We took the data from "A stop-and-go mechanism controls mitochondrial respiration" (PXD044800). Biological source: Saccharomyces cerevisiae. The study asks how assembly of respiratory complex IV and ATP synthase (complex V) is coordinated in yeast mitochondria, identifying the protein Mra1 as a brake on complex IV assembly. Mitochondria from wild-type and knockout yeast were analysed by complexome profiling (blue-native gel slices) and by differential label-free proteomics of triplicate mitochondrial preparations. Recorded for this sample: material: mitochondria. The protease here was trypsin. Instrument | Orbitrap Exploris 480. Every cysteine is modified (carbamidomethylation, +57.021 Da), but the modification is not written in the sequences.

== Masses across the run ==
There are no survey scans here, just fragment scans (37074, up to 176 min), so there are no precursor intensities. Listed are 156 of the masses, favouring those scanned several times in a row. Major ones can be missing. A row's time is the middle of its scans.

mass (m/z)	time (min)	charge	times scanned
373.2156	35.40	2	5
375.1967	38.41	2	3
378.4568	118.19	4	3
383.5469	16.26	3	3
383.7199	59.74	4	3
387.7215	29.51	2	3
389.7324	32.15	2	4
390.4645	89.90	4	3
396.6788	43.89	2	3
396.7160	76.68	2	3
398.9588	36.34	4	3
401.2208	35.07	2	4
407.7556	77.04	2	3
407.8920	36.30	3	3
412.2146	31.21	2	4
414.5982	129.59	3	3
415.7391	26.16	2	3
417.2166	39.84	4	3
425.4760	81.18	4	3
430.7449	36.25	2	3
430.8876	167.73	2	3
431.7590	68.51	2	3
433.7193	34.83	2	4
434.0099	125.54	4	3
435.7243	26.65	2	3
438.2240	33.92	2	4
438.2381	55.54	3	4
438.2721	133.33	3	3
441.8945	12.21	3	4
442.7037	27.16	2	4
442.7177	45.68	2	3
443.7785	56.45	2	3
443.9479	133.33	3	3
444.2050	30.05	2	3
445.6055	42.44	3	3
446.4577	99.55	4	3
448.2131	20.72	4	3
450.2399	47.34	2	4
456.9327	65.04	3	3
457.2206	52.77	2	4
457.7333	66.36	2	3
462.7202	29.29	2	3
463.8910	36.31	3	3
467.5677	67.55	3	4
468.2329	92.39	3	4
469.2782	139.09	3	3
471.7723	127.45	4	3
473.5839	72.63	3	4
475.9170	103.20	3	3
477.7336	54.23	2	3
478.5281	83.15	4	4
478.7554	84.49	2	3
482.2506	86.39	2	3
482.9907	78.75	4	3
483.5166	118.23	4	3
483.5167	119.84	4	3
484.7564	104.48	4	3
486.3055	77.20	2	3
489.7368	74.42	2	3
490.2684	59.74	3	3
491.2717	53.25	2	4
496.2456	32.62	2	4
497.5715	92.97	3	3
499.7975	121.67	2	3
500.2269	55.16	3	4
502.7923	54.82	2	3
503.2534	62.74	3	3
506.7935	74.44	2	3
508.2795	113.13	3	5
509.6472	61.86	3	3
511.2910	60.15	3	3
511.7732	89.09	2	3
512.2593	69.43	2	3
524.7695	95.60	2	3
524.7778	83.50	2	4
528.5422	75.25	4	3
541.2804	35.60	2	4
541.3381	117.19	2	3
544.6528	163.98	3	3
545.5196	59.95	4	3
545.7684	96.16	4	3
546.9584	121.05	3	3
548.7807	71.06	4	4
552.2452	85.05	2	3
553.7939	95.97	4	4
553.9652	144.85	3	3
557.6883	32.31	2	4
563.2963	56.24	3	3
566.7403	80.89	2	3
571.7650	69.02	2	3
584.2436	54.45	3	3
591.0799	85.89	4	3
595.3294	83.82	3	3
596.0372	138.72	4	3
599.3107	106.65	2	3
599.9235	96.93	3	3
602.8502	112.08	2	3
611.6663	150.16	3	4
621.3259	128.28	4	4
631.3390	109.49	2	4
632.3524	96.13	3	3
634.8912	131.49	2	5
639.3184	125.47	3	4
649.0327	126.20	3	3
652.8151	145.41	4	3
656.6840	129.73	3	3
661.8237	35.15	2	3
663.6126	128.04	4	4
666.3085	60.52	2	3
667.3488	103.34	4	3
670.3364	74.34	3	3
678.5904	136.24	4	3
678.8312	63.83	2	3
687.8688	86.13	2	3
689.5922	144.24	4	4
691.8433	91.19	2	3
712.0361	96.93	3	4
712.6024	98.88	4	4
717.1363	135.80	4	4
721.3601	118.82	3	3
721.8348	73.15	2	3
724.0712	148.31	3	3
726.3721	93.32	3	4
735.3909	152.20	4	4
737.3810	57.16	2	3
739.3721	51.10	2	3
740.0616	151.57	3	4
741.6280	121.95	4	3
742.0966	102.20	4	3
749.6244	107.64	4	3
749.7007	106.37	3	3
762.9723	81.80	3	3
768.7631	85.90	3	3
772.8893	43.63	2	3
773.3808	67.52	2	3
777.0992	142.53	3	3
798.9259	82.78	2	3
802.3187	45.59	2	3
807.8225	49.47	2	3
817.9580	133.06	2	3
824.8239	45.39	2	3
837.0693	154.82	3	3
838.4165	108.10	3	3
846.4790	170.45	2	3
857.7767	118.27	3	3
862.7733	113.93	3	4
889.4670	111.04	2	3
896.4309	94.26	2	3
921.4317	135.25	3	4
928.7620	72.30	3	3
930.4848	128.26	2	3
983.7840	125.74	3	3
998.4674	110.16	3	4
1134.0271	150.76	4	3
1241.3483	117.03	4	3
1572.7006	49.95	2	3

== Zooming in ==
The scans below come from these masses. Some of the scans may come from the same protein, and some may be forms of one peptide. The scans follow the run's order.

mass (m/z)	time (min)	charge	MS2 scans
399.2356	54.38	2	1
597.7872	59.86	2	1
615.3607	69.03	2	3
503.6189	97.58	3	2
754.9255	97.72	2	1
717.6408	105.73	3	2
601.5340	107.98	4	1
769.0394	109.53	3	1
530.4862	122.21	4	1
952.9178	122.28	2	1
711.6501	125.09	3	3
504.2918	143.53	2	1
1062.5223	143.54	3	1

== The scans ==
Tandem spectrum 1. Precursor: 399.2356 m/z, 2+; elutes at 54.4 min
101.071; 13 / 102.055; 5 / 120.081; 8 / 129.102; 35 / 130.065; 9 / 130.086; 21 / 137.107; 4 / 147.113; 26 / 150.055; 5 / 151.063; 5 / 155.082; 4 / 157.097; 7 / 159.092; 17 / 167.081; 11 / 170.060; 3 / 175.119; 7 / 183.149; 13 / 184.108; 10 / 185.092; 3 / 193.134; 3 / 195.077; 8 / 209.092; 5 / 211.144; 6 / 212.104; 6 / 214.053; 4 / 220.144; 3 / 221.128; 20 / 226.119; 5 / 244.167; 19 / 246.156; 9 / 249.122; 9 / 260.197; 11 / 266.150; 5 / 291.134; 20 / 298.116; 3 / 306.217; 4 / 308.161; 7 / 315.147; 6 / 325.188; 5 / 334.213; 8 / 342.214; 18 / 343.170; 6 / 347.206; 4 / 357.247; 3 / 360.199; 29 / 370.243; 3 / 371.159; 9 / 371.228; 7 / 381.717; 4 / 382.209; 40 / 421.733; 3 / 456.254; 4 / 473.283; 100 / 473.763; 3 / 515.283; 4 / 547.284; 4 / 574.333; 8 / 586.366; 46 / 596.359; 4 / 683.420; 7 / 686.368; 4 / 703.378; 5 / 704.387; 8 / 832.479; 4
Putative IDs: {"NPLLNAR": "99%"}
From: Protoheme IX farnesyltransferase, mitochondrial (COX10, P21592)
Peak labels:
m/z 175.119: y1+
m/z 246.156: y2+
m/z 360.199: y3+
m/z 473.283: y4+
m/z 586.366: y5+
m/z 683.420: y6+
m/z 342.214: y6++
m/z 212.104: b2+
m/z 325.188: b3+
m/z 343.170: y3-NH3+
m/z 456.254: y4-NH3+
m/z 195.077: b2-NH3+
m/z 308.161: b3-NH3+
m/z 184.108: a2+

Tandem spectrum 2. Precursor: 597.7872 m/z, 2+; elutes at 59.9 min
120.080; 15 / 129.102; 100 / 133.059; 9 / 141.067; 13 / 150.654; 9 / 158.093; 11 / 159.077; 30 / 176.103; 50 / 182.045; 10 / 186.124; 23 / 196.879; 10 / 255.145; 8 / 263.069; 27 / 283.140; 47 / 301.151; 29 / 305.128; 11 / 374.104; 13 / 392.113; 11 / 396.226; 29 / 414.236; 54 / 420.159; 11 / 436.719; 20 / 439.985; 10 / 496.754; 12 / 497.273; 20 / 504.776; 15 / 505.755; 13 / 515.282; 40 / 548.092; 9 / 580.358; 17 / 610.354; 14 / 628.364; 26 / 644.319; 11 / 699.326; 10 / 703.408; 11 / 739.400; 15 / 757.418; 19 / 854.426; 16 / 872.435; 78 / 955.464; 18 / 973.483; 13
Putative IDs: none found

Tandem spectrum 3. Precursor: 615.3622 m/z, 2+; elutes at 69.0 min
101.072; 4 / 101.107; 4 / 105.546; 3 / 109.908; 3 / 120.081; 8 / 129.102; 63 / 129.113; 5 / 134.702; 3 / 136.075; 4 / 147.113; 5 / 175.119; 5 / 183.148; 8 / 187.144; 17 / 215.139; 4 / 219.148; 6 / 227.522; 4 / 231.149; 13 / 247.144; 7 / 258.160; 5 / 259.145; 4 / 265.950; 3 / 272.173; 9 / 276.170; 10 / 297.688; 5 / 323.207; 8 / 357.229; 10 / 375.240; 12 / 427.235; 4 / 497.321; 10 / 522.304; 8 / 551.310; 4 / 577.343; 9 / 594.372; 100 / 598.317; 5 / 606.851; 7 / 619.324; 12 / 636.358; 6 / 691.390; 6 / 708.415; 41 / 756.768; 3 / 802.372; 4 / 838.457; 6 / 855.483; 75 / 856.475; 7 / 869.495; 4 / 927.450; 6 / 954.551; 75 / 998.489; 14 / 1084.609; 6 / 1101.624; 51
Putative IDs: {"KFVFNPPKPR": "99%"}
From: Cytochrome c1, heme protein, mitochondrial (CYT1, P07143)
Peak labels:
m/z 175.119: y1+
m/z 272.173: y2+
m/z 497.321: y4+
m/z 594.372: y5+
m/z 297.688: y5++
m/z 708.415: y6+
m/z 855.483: y7+
m/z 954.551: y8+
m/z 1101.624: y9+
m/z 551.310: y9++
m/z 276.170: b2+
m/z 375.240: b3+
m/z 522.304: b4+
m/z 636.358: b5+
m/z 577.343: y5-NH3+
m/z 691.390: y6-NH3+
m/z 838.457: y7-NH3+
m/z 1084.609: y9-NH3+
m/z 258.160: b2-H2O+
m/z 259.145: b2-NH3+
m/z 357.229: b3-H2O+
m/z 619.324: b5-NH3+
m/z 101.107: a1+
m/z 606.851: p-NH3++
m/z 219.148: int. FV-CO
m/z 247.144: int. FV
m/z 323.207: int. PPK
m/z 120.081: imm. F
m/z 129.113: imm. R

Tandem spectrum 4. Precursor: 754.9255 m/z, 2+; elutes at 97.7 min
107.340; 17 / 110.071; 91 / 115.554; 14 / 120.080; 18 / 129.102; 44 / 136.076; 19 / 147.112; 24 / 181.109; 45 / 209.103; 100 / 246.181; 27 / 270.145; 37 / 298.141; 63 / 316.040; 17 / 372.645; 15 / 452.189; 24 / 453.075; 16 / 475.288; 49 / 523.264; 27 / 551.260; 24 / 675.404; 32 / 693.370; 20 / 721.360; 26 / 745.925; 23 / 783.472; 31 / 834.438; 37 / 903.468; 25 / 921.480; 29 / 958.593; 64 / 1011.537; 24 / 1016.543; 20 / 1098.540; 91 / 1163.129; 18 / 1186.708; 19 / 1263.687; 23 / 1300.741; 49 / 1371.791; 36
Putative IDs: {"HANEVGLLSITQVK": "99%"}
From: MICOS complex subunit MIC60 (MIC60, P36112)
Peak labels:
m/z 147.112: y1+
m/z 246.181: y2+
m/z 475.288: y4+
m/z 675.404: y6+
m/z 958.593: y9+
m/z 1186.708: y11+
m/z 1300.741: y12+
m/z 1371.791: y13+
m/z 209.103: b2+
m/z 452.189: b4+
m/z 551.260: b5+
m/z 721.360: b7+
m/z 834.438: b8+
m/z 921.480: b9+
m/z 1263.687: b12+
m/z 129.102: y1-H2O+
m/z 903.468: b9-H2O+
m/z 1016.543: b10-H2O+
m/z 181.109: a2+
m/z 523.264: a5+
m/z 693.370: a7+
m/z 745.925: p-H2O++
m/z 110.071: imm. H

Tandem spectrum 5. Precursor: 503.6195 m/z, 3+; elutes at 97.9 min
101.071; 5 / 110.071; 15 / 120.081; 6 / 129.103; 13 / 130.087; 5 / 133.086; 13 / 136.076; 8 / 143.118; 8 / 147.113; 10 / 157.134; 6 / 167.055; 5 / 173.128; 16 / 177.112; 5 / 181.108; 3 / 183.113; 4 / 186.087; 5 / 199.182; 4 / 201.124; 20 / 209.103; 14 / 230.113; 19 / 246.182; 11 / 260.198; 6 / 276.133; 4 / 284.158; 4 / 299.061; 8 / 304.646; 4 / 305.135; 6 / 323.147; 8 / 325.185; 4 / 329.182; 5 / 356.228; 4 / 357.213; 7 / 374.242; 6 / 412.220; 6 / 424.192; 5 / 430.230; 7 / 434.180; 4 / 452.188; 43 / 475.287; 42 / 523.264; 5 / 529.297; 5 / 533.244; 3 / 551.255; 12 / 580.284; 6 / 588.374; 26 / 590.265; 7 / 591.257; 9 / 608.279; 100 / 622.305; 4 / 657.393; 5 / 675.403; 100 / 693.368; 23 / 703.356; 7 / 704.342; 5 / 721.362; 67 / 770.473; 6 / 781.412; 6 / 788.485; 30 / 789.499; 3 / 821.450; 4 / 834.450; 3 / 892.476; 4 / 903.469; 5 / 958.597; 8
Same neutral mass as scan 4, in a different charge state and at about the same time. Shared peaks include that scan's b5+, b7+, b8+, y1+, y2+, y4+, y6+ and y9+.
Putative IDs: {"HANEVGLLSITQVK": "99%"}
From: MICOS complex subunit MIC60 (MIC60, P36112)
Peak labels:
m/z 147.113: y1+
m/z 246.182: y2+
m/z 374.242: y3+
m/z 475.287: y4+
m/z 588.374: y5+
m/z 675.403: y6+
m/z 788.485: y7+
m/z 958.597: y9+
m/z 209.103: b2+
m/z 323.147: b3+
m/z 452.188: b4+
m/z 551.255: b5+
m/z 276.133: b5++
m/z 608.279: b6+
m/z 304.646: b6++
m/z 721.362: b7+
m/z 834.450: b8+
m/z 129.103: y1-H2O+
m/z 130.087: y1-NH3+
m/z 356.228: y3-H2O+
m/z 357.213: y3-NH3+
m/z 657.393: y6-H2O+
m/z 770.473: y7-H2O+
m/z 305.135: b3-H2O+
m/z 434.180: b4-H2O+
m/z 533.244: b5-H2O+
m/z 590.265: b6-H2O+
m/z 591.257: b6-NH3+
m/z 703.356: b7-H2O+
m/z 704.342: b7-NH3+
m/z 903.469: b9-H2O+
m/z 181.108: a2+
m/z 424.192: a4+
m/z 523.264: a5+
m/z 580.284: a6+
m/z 693.368: a7+
m/z 173.128: int. LS-CO
m/z 183.113: int. LS-H2O
m/z 186.087: int. AN
m/z 201.124: int. LS
m/z 230.113: int. TQ
m/z 329.182: int. TQV
m/z 430.230: int. SITQ
m/z 101.071: imm. Q
m/z 110.071: imm. H

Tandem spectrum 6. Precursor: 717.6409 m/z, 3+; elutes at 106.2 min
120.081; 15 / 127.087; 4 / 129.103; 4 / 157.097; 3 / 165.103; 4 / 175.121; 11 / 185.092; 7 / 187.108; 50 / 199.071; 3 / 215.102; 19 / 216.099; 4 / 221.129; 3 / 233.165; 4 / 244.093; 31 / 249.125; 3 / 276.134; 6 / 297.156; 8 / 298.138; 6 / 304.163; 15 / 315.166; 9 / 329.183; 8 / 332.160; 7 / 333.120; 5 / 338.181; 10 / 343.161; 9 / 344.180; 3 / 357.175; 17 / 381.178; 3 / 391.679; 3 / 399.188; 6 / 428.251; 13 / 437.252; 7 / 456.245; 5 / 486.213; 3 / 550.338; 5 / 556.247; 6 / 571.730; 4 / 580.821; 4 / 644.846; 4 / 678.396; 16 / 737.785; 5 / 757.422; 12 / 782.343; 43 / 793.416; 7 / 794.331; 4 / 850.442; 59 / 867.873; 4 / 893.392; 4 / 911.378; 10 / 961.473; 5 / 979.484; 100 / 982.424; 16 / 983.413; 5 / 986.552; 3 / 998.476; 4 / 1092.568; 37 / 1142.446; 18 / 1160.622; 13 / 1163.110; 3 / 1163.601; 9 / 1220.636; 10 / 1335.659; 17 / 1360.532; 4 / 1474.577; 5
Putative IDs: {"DVTTFLNW(+31.99)CAEPEHDER": "90%"}
From: Cytochrome c1, heme protein, mitochondrial (CYT1, P07143)
Peak labels:
m/z 175.121: y1+
m/z 304.163: y2+
m/z 556.247: y4+
m/z 782.343: y6+
m/z 391.679: y6++
m/z 911.378: y7+
m/z 982.424: y8+
m/z 1142.446: y9+
m/z 571.730: y9++
m/z 1360.532: y10+
m/z 1474.577: y11+
m/z 737.785: y11++
m/z 794.331: y12++
m/z 867.873: y13++
m/z 215.102: b2+
m/z 893.392: y7-H2O+
m/z 298.138: b3-H2O+
m/z 399.188: b4-H2O+
m/z 187.108: a2+
m/z 120.081: imm. F

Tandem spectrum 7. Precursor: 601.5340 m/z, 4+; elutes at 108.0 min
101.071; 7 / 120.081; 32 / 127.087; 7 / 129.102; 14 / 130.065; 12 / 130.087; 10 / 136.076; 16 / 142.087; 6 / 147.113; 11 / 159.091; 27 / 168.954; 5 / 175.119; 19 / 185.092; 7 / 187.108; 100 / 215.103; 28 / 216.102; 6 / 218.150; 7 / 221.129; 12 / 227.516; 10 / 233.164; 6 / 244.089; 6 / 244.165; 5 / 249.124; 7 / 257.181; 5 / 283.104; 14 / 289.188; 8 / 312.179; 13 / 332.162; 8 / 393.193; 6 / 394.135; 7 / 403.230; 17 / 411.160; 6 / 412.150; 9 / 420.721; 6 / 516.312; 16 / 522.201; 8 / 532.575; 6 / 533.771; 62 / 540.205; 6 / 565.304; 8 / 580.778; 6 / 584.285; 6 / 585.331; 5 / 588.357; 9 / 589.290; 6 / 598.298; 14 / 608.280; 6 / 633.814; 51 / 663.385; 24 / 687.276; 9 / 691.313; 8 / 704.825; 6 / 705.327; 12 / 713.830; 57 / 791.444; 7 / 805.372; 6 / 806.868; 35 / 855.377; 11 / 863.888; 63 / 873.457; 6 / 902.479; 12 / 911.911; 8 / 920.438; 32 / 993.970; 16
Relative to scan 6, the neutral mass is about 252.21 Da heavier. Recurring here: scan 6's b2+ and y1+. Shifted by that mass, divided by the ion's charge: that scan's y11++ to 863.888 (y13++ here), y12++ to 920.438 (y14++ here), y13++ to 993.970 (y15++ here).
Putative IDs: {"DVTTFLNWCAEPEHDERKR": "99%"}
From: Cytochrome c1, heme protein, mitochondrial (CYT1, P07143)
Peak labels:
m/z 175.119: y1+
m/z 588.357: y4+
m/z 420.721: y6++
m/z 533.771: y8++
m/z 598.298: y9++
m/z 633.814: y10++
m/z 713.830: y11++
m/z 806.868: y12++
m/z 863.888: y13++
m/z 920.438: y14++
m/z 993.970: y15++
m/z 215.103: b2+
m/z 589.290: y9-H2O++
m/z 704.825: y11-H2O++
m/z 855.377: y13-NH3++
m/z 911.911: y14-NH3++
m/z 187.108: a2+
m/z 221.129: int. TF-CO
m/z 249.124: int. TF
m/z 120.081: imm. F
m/z 159.091: imm. W

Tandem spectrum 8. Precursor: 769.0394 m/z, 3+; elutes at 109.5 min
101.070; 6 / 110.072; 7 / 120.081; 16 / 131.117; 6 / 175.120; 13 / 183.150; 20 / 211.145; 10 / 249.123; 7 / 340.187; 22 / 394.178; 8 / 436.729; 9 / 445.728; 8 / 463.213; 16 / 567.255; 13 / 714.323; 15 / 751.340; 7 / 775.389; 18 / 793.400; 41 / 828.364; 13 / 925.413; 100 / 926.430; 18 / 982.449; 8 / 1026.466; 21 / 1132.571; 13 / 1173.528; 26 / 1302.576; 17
Putative IDs: {"QQHINTAPIEFTPNFGYGDR": "99%"}
From: Protoheme IX farnesyltransferase, mitochondrial (COX10, P21592)
Peak labels:
m/z 175.120: y1+
m/z 567.255: y5+
m/z 714.323: y6+
m/z 828.364: y7+
m/z 925.413: y8+
m/z 463.213: y8++
m/z 1026.466: y9+
m/z 1173.528: y10+
m/z 1302.576: y11+
m/z 394.178: b3+
m/z 793.400: b7+
m/z 445.728: b8++
m/z 1132.571: b10+
m/z 775.389: b7-H2O+
m/z 436.729: b8-H2O++
m/z 101.070: a1+
m/z 183.150: int. PI-CO
m/z 211.145: int. PI
m/z 249.123: int. FT
m/z 340.187: int. PIE
m/z 110.072: imm. H
m/z 120.081: imm. F

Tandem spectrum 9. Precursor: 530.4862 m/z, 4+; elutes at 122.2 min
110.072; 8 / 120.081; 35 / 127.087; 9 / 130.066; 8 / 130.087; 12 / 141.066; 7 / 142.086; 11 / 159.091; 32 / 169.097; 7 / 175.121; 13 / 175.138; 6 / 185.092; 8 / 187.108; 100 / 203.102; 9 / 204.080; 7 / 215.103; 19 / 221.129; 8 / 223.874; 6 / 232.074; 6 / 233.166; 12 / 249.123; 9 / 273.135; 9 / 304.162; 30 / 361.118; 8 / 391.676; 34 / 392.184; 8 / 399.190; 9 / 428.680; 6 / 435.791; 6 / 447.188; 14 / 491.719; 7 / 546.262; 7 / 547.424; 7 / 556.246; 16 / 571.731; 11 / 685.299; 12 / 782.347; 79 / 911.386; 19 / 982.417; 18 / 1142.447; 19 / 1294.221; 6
Against scan 6, this peptide measures about 31.99 Da lighter. Recurring here: scan 6's y2+, y4+, y6+, y6++, y7+, y8+, y9+ and y9++.
Putative IDs: {"DVTTFLNWCAEPEHDER": "99%"}
From: Cytochrome c1, heme protein, mitochondrial (CYT1, P07143)
Peak labels:
m/z 175.121: y1+
m/z 304.162: y2+
m/z 556.246: y4+
m/z 685.299: y5+
m/z 782.347: y6+
m/z 391.676: y6++
m/z 911.386: y7+
m/z 982.417: y8+
m/z 491.719: y8++
m/z 1142.447: y9+
m/z 571.731: y9++
m/z 215.103: b2+
m/z 447.188: y7-H2O++
m/z 399.190: b4-H2O+
m/z 546.262: b5-H2O+
m/z 187.108: a2+
m/z 185.092: int. TT-H2O
m/z 203.102: int. TT
m/z 204.080: int. CA-CO
m/z 221.129: int. TF-CO
m/z 232.074: int. CA
m/z 249.123: int. TF
m/z 361.118: int. CAE
m/z 110.072: imm. H
m/z 120.081: imm. F
m/z 159.091: imm. W

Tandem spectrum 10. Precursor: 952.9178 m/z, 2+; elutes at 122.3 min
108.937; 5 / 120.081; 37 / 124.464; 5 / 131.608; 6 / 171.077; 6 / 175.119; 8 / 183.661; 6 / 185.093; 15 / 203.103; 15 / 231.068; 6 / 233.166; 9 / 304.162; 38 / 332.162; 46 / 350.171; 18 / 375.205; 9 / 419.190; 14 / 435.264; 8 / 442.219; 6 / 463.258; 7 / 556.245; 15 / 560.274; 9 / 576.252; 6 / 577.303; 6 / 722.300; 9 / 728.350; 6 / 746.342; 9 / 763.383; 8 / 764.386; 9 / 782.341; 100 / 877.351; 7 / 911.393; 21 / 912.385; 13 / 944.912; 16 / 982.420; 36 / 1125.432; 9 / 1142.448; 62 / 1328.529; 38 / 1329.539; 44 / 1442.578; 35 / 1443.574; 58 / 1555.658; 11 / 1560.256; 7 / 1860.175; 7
Relative to scan 9, this peptide measures about 214.09 Da lighter. Shared peaks include that scan's y1+, y2+, y4+, y6+, y7+, y8+ and y9+.
Putative IDs: {"TTFLNWCAEPEHDER": "99%"}
From: Cytochrome c1, heme protein, mitochondrial (CYT1, P07143)
Peak labels:
m/z 175.119: y1+
m/z 304.162: y2+
m/z 419.190: y3+
m/z 556.245: y4+
m/z 782.341: y6+
m/z 911.393: y7+
m/z 982.420: y8+
m/z 1142.448: y9+
m/z 1328.529: y10+
m/z 1442.578: y11+
m/z 1555.658: y12+
m/z 203.103: b2+
m/z 350.171: b3+
m/z 463.258: b4+
m/z 577.303: b5+
m/z 763.383: b6+
m/z 1125.432: y9-NH3+
m/z 185.093: b2-H2O+
m/z 332.162: b3-H2O+
m/z 560.274: b5-NH3+
m/z 746.342: b6-NH3+
m/z 435.264: a4+
m/z 375.205: int. FLN
m/z 120.081: imm. F
m/z 1329.539: y10+ iso1
m/z 1443.574: y11+ iso1

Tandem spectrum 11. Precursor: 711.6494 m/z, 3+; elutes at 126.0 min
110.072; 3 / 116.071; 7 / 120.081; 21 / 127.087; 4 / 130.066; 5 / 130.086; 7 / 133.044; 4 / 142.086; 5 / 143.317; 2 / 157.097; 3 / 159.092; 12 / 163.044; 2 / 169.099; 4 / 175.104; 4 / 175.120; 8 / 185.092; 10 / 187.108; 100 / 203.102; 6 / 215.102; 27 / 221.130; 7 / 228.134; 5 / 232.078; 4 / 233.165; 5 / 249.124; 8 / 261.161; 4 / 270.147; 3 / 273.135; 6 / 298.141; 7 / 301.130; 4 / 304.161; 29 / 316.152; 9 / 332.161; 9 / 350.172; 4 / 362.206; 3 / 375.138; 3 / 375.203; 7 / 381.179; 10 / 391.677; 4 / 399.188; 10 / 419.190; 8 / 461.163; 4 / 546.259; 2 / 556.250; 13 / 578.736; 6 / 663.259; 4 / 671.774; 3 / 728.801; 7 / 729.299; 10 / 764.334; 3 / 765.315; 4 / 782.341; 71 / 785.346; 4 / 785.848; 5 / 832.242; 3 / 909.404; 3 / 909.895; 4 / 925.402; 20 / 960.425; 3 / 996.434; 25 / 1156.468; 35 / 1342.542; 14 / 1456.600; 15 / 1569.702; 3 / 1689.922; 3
Relative to scan 9, the neutral mass is about 14.01 Da heavier. Shared peaks include scan 9's b2+, y1+, y2+, y4+, y6+ and y6++. Moved by the same mass, divided by the ion's charge: scan 9's y7+ to 925.402, y8+ to 996.434, y9+ to 1156.468, y9++ to 578.736.
Putative IDs: {"DVTTFLNWCAE(+14.02)PEHDER": "90%"}
From: Cytochrome c1, heme protein, mitochondrial (CYT1, P07143)
Peak labels:
m/z 175.120: y1+
m/z 304.161: y2+
m/z 419.190: y3+
m/z 556.250: y4+
m/z 782.341: y6+
m/z 391.677: y6++
m/z 925.402: y7+
m/z 996.434: y8+
m/z 1156.468: y9+
m/z 578.736: y9++
m/z 1342.542: y10+
m/z 671.774: y10++
m/z 1456.600: y11+
m/z 728.801: y11++
m/z 1569.702: y12+
m/z 785.346: y12++
m/z 909.404: y14++
m/z 215.102: b2+
m/z 316.152: b3+
m/z 764.334: y6-H2O+
m/z 765.315: y6-NH3+
m/z 663.259: y10-NH3++
m/z 298.141: b3-H2O+
m/z 399.188: b4-H2O+
m/z 546.259: b5-H2O+
m/z 187.108: a2+
m/z 185.092: int. TT-H2O
m/z 203.102: int. TT
m/z 221.130: int. TF-CO
m/z 228.134: int. LN
m/z 232.078: int. CA
m/z 233.165: int. FL-CO
m/z 249.124: int. TF
m/z 261.161: int. FL
m/z 273.135: int. NW-CO
m/z 301.130: int. NW
m/z 332.161: int. TTF-H2O
m/z 350.172: int. TTF
m/z 362.206: int. TFL
m/z 375.203: int. FLN
m/z 461.163: int. NWC
m/z 110.072: imm. H
m/z 120.081: imm. F
m/z 133.044: imm. C(cam)
m/z 159.092: imm. W
m/z 729.299: y11++ iso1
m/z 785.848: y12++ iso1

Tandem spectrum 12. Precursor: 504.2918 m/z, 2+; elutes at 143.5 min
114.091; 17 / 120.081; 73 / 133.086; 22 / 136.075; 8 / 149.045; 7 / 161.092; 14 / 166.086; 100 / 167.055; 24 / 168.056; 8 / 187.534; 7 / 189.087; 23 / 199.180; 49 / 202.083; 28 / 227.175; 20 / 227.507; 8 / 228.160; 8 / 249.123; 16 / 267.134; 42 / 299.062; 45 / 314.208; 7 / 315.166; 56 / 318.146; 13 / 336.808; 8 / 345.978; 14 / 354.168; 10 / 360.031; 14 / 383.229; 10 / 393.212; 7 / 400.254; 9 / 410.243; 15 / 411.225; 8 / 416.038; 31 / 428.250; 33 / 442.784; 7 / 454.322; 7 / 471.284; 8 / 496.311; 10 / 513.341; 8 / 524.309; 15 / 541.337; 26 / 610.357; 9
Putative IDs: {"LLSNLLSTF": "99%"}
From: MICOS complex subunit MIC60 (MIC60, P36112)
Peak labels:
m/z 166.086: y1+
m/z 267.134: y2+
m/z 354.168: y3+
m/z 227.175: b2+
m/z 314.208: b3+
m/z 428.250: b4+
m/z 541.337: b5+
m/z 249.123: y2-H2O+
m/z 410.243: b4-H2O+
m/z 411.225: b4-NH3+
m/z 524.309: b5-NH3+
m/z 199.180: a2+
m/z 400.254: a4+
m/z 513.341: a5+
m/z 161.092: int. ST-CO
m/z 189.087: int. ST
m/z 202.083: int. SN
m/z 315.166: int. LSN
m/z 120.081: imm. F

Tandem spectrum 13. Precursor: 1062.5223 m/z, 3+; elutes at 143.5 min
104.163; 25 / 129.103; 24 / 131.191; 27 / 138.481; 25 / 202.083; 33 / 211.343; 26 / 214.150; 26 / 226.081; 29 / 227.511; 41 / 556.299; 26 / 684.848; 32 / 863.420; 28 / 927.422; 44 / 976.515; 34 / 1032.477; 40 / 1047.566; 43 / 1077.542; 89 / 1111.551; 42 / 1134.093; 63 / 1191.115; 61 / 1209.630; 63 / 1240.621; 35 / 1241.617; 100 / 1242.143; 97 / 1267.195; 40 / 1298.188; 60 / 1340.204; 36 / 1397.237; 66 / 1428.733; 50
Putative IDs: {"SNQNM(+15.99)LTNLSQLNETLKEALSNYM(+15.99)IQR": "90%"}
From: MICOS complex subunit MIC60 (MIC60, P36112)
Peak labels:
m/z 927.422: y7+
m/z 1111.551: y9+
m/z 1240.621: y10+
m/z 684.848: y11++
m/z 1077.542: y18++
m/z 1134.093: y19++
m/z 1191.115: y20++
m/z 1241.617: y21++
m/z 1298.188: y22++
m/z 1428.733: y24++
m/z 202.083: b2+
m/z 1032.477: b9+
m/z 1047.566: y9-CH4SO+
m/z 1209.630: y21-CH4SO++

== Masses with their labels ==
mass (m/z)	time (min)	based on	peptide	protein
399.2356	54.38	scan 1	NPLLNAR	COX10
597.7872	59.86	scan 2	not assigned	-
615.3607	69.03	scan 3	KFVFNPPKPR	CYT1
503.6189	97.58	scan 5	HANEVGLLSITQVK	MIC60
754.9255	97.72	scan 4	HANEVGLLSITQVK	MIC60
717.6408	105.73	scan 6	DVTTFLNW(+31.99)CAEPEHDER	CYT1
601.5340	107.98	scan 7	DVTTFLNWCAEPEHDERKR	CYT1
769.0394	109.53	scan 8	QQHINTAPIEFTPNFGYGDR	COX10
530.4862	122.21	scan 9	DVTTFLNWCAEPEHDER	CYT1
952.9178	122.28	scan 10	TTFLNWCAEPEHDER	CYT1
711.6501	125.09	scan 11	DVTTFLNWCAE(+14.02)PEHDER	CYT1
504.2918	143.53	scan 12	LLSNLLSTF	MIC60
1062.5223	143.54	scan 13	SNQNM(+15.99)LTNLSQLNETLKEALSNYM(+15.99)IQR	MIC60

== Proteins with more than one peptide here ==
- Scans 1 and 8: 2 peptides of Protoheme IX farnesyltransferase, mitochondrial (COX10, P21592). These scans cover residues 54-73 and 341-347 of its 462 residues.
- Scans 3, 6, 7, 9, 10 and 11: 4 peptides of Cytochrome c1, heme protein, mitochondrial (CYT1, P07143). These scans cover residues 250-268 and 299-308 of its 309 residues.
- Scans 4, 5, 12 and 13: 3 peptides of MICOS complex subunit MIC60 (MIC60, P36112). These scans cover residues 178-204, 265-278 and 359-367 of its 540 residues.